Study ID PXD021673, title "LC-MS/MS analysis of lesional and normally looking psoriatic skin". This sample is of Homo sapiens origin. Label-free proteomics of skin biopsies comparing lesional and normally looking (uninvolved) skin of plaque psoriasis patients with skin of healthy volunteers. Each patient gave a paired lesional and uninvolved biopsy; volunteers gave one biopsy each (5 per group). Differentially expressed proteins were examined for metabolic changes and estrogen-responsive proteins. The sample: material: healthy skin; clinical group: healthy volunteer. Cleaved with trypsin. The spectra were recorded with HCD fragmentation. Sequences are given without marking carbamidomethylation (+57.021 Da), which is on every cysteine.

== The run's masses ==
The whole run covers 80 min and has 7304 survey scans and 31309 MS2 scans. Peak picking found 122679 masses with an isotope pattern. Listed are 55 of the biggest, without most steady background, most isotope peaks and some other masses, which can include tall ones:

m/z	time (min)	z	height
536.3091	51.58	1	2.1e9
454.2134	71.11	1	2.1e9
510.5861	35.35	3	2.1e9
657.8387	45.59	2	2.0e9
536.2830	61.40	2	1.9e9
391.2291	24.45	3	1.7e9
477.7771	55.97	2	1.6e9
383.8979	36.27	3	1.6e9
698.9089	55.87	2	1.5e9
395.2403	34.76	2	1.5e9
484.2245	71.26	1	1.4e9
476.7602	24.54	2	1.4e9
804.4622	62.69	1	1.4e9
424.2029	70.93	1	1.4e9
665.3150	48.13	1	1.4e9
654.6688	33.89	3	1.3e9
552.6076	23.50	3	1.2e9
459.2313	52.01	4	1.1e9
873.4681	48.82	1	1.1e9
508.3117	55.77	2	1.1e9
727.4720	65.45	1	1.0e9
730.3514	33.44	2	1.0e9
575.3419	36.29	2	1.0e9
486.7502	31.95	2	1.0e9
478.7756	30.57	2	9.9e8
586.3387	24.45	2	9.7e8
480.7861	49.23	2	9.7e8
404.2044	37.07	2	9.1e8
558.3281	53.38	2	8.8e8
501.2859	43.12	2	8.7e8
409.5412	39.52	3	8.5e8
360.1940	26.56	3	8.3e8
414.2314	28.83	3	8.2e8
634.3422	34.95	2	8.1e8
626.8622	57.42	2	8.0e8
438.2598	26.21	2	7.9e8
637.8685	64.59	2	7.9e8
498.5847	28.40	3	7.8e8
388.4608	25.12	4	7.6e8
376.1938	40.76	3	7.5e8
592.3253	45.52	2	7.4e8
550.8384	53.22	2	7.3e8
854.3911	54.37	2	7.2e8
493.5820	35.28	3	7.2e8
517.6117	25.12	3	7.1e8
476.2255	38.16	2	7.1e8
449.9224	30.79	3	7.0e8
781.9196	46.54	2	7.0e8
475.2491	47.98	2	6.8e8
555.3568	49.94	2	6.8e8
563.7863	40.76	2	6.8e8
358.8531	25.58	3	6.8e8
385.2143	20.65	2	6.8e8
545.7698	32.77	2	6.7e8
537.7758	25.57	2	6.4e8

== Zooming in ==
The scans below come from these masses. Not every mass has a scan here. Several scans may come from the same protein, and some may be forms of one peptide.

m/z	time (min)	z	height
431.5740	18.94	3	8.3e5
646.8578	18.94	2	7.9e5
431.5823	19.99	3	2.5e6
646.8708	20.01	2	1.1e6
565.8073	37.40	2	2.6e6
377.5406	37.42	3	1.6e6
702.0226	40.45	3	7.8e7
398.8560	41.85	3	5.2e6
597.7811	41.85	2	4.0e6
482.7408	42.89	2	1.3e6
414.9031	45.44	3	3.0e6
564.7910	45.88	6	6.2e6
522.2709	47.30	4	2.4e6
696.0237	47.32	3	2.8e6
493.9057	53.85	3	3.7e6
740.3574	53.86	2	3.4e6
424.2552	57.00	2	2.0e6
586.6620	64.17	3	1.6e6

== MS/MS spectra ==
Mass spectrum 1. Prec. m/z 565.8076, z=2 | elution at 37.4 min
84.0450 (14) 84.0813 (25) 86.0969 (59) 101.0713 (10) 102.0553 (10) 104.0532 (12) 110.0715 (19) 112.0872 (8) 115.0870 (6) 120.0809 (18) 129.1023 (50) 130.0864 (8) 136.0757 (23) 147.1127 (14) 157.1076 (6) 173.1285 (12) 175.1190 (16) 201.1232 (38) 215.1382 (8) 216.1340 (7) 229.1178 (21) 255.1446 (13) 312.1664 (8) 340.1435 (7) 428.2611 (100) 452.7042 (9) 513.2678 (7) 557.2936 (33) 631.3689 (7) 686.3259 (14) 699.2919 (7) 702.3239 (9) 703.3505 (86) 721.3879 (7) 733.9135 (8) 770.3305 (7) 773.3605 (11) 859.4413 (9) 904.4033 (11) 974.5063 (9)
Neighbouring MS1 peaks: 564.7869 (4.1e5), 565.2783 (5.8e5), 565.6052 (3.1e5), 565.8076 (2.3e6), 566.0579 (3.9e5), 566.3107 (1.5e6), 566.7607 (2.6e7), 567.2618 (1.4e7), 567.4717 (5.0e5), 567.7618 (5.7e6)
Peptide matches:
- RGQVFDVGPR | 0.85
- anything else | 0.15
Protein: Mitogen-activated protein kinase 1 (MAPK1, P28482)
Fragment annotation:
175.12	y1
428.26	y4
974.51	y9
703.35	b6
859.44	b8
157.11	y1-H2O
255.14	y2-NH3
312.17	y3-NH3
686.33	b6-NH3
557.29	precursor-NH3²⁺
84.05	imm Q-NH3
101.07	imm Q
112.09	imm R-NH3
120.08	imm F

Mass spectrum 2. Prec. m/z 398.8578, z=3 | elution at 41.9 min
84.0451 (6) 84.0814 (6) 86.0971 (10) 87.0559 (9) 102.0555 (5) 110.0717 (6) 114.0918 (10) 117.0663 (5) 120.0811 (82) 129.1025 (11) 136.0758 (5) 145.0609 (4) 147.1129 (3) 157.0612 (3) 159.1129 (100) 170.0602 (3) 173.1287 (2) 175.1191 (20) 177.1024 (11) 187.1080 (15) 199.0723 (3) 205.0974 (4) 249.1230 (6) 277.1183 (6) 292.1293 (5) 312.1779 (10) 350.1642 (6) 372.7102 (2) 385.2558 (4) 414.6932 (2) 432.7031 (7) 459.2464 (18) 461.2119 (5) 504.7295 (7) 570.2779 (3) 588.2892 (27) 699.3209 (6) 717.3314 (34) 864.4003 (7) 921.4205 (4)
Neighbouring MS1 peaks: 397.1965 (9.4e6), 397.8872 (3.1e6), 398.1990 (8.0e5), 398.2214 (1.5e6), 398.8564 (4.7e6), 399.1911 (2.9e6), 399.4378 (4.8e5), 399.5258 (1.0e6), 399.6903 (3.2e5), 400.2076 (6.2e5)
Peptide matches:
- SVSGFEEFHR | 0.99
Protein: Thioredoxin domain-containing protein 17 (TXNDC17, Q9BRA2)
Fragment annotation:
175.12	y1
312.18	y2
459.25	y3
588.29	y4
717.33	y5
864.40	y6
432.70	y6²⁺
921.42	y7
461.21	y7²⁺
504.73	y8²⁺
187.11	b2
570.28	y4-H2O
699.32	y5-H2O
350.16	y5-H2O²⁺
159.11	a2
117.07	internal-SG-CO
145.06	internal-SG
177.10	internal-GF-CO
205.10	internal-GF
249.12	internal-FE-CO
277.12	internal-FE
292.13	internal-SGF
84.05	imm E-H2O
102.06	imm E
110.07	imm H
120.08	imm F

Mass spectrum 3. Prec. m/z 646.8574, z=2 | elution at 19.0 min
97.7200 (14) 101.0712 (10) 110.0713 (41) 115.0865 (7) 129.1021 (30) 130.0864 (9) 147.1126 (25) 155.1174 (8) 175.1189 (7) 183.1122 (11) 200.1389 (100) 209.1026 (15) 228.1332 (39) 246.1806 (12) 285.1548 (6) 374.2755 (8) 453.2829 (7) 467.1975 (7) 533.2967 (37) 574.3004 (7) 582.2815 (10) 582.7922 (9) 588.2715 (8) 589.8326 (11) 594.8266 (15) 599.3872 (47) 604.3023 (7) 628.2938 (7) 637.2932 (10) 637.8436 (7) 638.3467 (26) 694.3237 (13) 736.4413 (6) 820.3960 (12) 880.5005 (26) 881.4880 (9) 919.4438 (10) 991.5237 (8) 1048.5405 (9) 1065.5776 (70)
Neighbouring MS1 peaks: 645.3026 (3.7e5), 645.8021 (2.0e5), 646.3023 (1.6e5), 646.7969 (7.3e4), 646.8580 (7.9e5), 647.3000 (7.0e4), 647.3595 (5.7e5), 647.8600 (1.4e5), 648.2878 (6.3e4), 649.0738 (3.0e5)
Peptide matches:
- NIGQGSHPQKVK | 0.99
Protein: Filamin-B (FLNB, O75369)
Fragment annotation:
147.11	y1
246.18	y2
374.28	y3
599.39	y5
736.44	y6
880.50	y8
1065.58	y10
533.30	y10²⁺
589.83	y11²⁺
228.13	b2
285.15	b3
694.32	b7
919.44	b9
129.10	y1-H2O
130.09	y1-NH3
991.52	y9-NH3
1048.54	y10-NH3
200.14	a2
637.84	precursor-H2O²⁺
638.35	precursor-NH3²⁺
453.28	internal-PQKV
101.07	imm Q
110.07	imm H

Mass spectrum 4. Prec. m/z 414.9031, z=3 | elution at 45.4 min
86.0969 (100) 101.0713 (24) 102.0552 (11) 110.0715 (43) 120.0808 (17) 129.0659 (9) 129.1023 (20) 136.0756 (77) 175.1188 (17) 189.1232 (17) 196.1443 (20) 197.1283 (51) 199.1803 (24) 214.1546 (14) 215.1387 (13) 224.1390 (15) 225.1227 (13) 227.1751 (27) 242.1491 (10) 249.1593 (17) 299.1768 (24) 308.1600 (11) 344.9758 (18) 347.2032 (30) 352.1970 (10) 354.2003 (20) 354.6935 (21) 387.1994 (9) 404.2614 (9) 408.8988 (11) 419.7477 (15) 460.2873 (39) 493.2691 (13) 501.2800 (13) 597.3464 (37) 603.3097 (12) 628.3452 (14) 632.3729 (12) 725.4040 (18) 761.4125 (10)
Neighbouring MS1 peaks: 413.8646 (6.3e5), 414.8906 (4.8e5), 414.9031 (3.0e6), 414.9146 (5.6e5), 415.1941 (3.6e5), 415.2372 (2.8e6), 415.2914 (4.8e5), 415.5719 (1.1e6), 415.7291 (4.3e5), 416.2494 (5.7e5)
Peptide matches:
- QLYLQHLTAR | 0.99
Protein: Lamina-associated polypeptide 2, isoforms beta/gamma (TMPO, P42167)
Fragment annotation:
175.12	y1
347.20	y3
460.29	y4
597.35	y5
299.18	y5²⁺
725.40	y6
419.75	y7²⁺
501.28	y8²⁺
242.15	b2
354.20	y6-H2O²⁺
354.69	y6-NH3²⁺
224.14	b2-H2O
225.12	b2-NH3
387.20	b3-H2O
628.35	b5-H2O
101.07	a1
214.15	a2
408.90	precursor-H2O³⁺
197.13	internal-LT-H2O
215.14	internal-LT
352.20	internal-HLT
86.10	imm L/I
110.07	imm H
136.08	imm Y

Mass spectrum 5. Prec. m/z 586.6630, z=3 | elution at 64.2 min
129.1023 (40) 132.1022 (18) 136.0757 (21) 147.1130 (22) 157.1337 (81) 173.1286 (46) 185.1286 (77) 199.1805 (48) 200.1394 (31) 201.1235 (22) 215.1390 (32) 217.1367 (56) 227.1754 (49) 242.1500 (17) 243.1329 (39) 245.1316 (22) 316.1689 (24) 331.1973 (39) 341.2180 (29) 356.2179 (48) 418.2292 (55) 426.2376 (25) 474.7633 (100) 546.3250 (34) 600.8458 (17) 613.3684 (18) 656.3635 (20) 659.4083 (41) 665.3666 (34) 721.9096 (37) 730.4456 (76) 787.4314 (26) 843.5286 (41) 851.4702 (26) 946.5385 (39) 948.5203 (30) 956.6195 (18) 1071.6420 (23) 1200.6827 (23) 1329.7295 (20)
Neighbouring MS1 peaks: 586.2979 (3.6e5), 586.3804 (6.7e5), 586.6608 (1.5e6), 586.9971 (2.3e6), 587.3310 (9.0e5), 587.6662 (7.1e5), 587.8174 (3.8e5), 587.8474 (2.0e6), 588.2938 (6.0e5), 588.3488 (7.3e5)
Peptide matches:
- LAMLEEDLLALKSPSK | 0.99
Protein: 3-hydroxyisobutyryl-CoA hydrolase, mitochondrial (HIBCH, Q6NVY1)
Fragment annotation:
147.11	y1
331.20	y3
418.23	y4
546.33	y5
659.41	y6
730.45	y7
843.53	y8
956.62	y9
1071.64	y10
1200.68	y11
600.85	y11²⁺
1329.73	y12
665.37	y12²⁺
721.91	y13²⁺
787.43	y14²⁺
185.13	b2
316.17	b3
129.10	y1-H2O
656.36	y12-H2O²⁺
157.13	a2
199.18	internal-LL-CO
215.14	internal-LE-CO
217.14	internal-ML-CO
227.18	internal-LL
243.13	internal-LE
245.13	internal-ML

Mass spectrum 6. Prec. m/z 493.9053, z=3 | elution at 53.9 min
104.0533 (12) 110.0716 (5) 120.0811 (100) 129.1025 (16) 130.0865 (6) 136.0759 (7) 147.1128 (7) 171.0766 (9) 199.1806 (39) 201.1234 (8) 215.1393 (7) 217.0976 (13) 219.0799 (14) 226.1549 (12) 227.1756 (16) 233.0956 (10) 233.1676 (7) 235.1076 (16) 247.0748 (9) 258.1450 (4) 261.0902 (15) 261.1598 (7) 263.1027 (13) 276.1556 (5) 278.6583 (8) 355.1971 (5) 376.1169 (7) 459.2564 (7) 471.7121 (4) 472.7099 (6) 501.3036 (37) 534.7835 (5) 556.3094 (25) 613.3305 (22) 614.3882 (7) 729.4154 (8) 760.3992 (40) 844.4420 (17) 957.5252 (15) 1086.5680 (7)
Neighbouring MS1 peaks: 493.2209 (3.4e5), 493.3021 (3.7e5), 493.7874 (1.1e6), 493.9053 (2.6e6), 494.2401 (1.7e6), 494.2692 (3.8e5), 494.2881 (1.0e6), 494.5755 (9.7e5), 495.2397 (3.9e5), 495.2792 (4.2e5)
Peptide matches:
- FDMELDDLPKEK | 0.99
Protein: Mitogen-activated protein kinase 1 (MAPK1, P28482)
Fragment annotation:
147.11	y1
276.16	y2
501.30	y4
614.39	y5
729.42	y6
844.44	y7
957.53	y8
1086.57	y9
263.10	b2
129.10	y1-H2O
130.09	y1-NH3
258.15	y2-H2O
534.78	y9-H2O²⁺
235.11	a2
219.08	internal-DM-CO
226.15	internal-PK
233.10	internal-ME-CO
247.07	internal-DM
261.09	internal-ME
355.20	internal-PKE
376.12	internal-DME
104.05	imm M
120.08	imm F

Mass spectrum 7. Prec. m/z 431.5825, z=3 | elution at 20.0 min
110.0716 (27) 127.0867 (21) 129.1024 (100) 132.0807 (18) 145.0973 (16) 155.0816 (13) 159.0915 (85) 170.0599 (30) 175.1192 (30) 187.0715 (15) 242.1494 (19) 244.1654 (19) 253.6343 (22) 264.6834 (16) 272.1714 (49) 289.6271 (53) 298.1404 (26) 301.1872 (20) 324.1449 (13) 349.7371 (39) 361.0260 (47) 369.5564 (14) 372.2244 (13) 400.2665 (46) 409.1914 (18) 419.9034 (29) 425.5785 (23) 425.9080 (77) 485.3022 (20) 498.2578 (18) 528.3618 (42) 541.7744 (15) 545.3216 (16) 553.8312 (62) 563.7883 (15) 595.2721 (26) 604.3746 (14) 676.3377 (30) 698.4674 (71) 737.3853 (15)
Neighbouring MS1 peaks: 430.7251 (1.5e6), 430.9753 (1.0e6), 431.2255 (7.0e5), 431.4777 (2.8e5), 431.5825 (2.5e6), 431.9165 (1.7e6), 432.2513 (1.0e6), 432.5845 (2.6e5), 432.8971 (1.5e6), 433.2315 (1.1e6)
Peptide matches:
- WHRN(deam)GIKKPR | 0.90
- WHR(cit)NGIKKPR | 0.05
Localization is not certain.
Protein: Large ribosomal subunit protein eL29 (RPL29, P47914)
Fragment annotation under the best match:
175.12	y1
272.17	y2
400.27	y3
528.36	y4
264.68	y4²⁺
698.47	y6
349.74	y6²⁺
485.30	y8²⁺
553.83	y9²⁺
369.56	y9³⁺
324.14	b2
595.27	b4
298.14	b4²⁺
545.32	y9-NH3²⁺
289.63	b4-NH3²⁺
425.58	precursor-H2O³⁺
425.91	precursor-NH3³⁺
409.19	internal-HRN(deam)
110.07	imm H
159.09	imm W

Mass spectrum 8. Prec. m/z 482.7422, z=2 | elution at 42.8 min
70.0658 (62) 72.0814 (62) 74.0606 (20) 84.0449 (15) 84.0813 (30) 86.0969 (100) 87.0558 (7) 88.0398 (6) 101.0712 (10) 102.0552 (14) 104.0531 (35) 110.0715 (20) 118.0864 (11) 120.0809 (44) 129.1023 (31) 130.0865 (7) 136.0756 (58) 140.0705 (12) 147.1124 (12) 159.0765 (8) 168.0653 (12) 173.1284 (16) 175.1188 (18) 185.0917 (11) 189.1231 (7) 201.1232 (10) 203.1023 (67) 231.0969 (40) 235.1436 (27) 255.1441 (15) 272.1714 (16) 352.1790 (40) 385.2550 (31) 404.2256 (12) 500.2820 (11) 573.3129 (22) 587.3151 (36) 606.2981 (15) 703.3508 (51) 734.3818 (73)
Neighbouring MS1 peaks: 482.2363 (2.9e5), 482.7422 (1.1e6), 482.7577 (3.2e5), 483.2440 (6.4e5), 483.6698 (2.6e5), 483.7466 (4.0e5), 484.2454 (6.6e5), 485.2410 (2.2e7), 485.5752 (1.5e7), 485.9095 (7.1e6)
Peptide matches:
- TEFSDIPR | 0.99
Protein: Lamina-associated polypeptide 2, isoforms beta/gamma (TMPO, P42167)
Fragment annotation:
175.12	y1
272.17	y2
385.26	y3
500.28	y4
587.32	y5
734.38	y6
231.10	b2
255.14	y2-NH3
74.06	a1
203.10	a2
70.07	imm P
84.04	imm E-H2O
86.10	imm L/I
88.04	imm D
102.06	imm E
120.08	imm F

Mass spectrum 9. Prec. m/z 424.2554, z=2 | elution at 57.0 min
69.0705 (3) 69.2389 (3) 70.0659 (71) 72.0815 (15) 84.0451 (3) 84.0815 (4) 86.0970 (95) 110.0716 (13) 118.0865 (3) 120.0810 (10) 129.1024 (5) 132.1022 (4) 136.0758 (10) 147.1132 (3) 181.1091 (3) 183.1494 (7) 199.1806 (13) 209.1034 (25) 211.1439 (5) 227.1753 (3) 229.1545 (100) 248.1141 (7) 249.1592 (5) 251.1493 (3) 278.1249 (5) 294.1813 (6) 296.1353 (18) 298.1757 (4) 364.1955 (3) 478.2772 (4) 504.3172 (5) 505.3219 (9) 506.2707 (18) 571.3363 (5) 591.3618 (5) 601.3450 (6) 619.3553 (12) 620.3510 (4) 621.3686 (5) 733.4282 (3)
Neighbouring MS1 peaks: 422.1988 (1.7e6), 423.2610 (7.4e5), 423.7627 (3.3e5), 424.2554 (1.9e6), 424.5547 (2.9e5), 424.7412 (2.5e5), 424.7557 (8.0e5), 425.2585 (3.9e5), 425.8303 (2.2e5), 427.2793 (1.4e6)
Peptide matches:
- HASPILPI | 0.98
Protein: Lamina-associated polypeptide 2, isoforms beta/gamma (TMPO, P42167)
Fragment annotation:
132.10	y1
229.15	y2
209.10	b2
296.14	b3
506.27	b5
619.36	b6
211.14	y2-H2O
278.12	b3-H2O
601.35	b6-H2O
181.11	a2
478.28	a5
591.36	a6
199.18	internal-IL-CO
227.18	internal-IL
298.18	internal-SPI
70.07	imm P
86.10	imm L/I
110.07	imm H

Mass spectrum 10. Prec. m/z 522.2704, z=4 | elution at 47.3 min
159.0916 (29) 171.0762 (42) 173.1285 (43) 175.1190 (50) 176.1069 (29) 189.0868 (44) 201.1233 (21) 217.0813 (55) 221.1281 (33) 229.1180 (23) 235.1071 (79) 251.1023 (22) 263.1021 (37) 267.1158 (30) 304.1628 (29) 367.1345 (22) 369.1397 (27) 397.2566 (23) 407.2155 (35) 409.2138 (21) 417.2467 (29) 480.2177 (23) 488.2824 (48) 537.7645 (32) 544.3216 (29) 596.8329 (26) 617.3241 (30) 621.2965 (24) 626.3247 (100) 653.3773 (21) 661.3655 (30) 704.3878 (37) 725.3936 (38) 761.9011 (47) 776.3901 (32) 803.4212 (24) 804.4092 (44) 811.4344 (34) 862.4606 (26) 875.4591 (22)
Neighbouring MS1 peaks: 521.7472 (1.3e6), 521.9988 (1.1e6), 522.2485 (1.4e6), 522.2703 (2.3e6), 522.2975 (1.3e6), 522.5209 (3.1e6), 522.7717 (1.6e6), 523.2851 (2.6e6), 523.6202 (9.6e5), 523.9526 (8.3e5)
Peptide matches:
- TDFTVDSRPLTQVGGDHIK | 0.90
Protein: Filamin-B (FLNB, O75369)
Fragment annotation:
397.26	y3
626.32	y6
725.39	y7
704.39	y13²⁺
761.90	y14²⁺
811.43	y15²⁺
217.08	b2
189.09	a2
367.13	internal-GGDH

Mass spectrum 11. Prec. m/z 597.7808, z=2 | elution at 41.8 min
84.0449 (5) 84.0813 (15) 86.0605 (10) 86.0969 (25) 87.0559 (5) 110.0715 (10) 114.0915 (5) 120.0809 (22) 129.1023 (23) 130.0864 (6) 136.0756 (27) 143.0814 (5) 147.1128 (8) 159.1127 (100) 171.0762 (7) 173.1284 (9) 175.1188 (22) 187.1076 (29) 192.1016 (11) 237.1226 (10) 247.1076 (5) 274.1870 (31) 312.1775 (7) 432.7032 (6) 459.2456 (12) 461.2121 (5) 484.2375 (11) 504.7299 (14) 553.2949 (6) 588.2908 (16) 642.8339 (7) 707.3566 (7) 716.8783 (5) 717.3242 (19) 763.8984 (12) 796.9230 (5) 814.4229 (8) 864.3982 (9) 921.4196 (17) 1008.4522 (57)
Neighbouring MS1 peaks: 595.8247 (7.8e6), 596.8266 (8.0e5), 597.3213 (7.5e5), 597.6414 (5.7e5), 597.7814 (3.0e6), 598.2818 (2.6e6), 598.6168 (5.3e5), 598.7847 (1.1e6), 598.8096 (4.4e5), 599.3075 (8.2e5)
Same neutral mass as scan 2, at another charge and at about the same time. The peaks in common include scan 2's y3, y4, y5, y6, y6²⁺, y7, y7²⁺ and y8²⁺.
Peptide matches:
- SVSGFEEFHR | 0.99
Protein: Thioredoxin domain-containing protein 17 (TXNDC17, Q9BRA2)
Fragment annotation:
175.12	y1
312.18	y2
459.25	y3
588.29	y4
717.32	y5
864.40	y6
432.70	y6²⁺
921.42	y7
461.21	y7²⁺
1008.45	y8
504.73	y8²⁺
187.11	b2
159.11	a2
84.04	imm E-H2O
110.07	imm H
120.08	imm F

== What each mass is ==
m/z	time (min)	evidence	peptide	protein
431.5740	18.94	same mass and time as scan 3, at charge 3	NIGQGSHPQKVK	FLNB
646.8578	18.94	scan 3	NIGQGSHPQKVK	FLNB
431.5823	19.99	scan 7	WHRN(deam)GIKKPR (site uncertain)	RPL29
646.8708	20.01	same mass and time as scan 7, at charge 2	WHRN(deam)GIKKPR (site uncertain)	RPL29
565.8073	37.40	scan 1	RGQVFDVGPR	MAPK1
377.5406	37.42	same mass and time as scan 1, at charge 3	RGQVFDVGPR	MAPK1
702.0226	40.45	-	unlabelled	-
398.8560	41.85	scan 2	SVSGFEEFHR	TXNDC17
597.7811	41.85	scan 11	SVSGFEEFHR	TXNDC17
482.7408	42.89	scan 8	TEFSDIPR	TMPO
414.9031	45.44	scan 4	QLYLQHLTAR	TMPO
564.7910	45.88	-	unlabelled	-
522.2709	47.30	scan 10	TDFTVDSRPLTQVGGDHIK	FLNB
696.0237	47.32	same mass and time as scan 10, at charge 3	TDFTVDSRPLTQVGGDHIK	FLNB
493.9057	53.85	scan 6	FDMELDDLPKEK	MAPK1
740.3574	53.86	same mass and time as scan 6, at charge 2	FDMELDDLPKEK	MAPK1
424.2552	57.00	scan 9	HASPILPI	TMPO
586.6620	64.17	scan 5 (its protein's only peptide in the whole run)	LAMLEEDLLALKSPSK	HIBCH (rests on one peptide)

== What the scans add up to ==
- Scans 1 and 6: 2 peptides of Mitogen-activated protein kinase 1 (MAPK1, P28482). These scans cover residues 15-24 and 331-342 of its 360 residues.
- Scans 3 and 10: 2 peptides of Filamin-B (FLNB, O75369). These scans cover residues 735-746 and 1249-1267 of its 2602 residues.
- Scans 4, 8 and 9: 3 peptides of Lamina-associated polypeptide 2, isoforms beta/gamma (TMPO, P42167). These scans cover residues 39-48 and 304-319 of its 454 residues.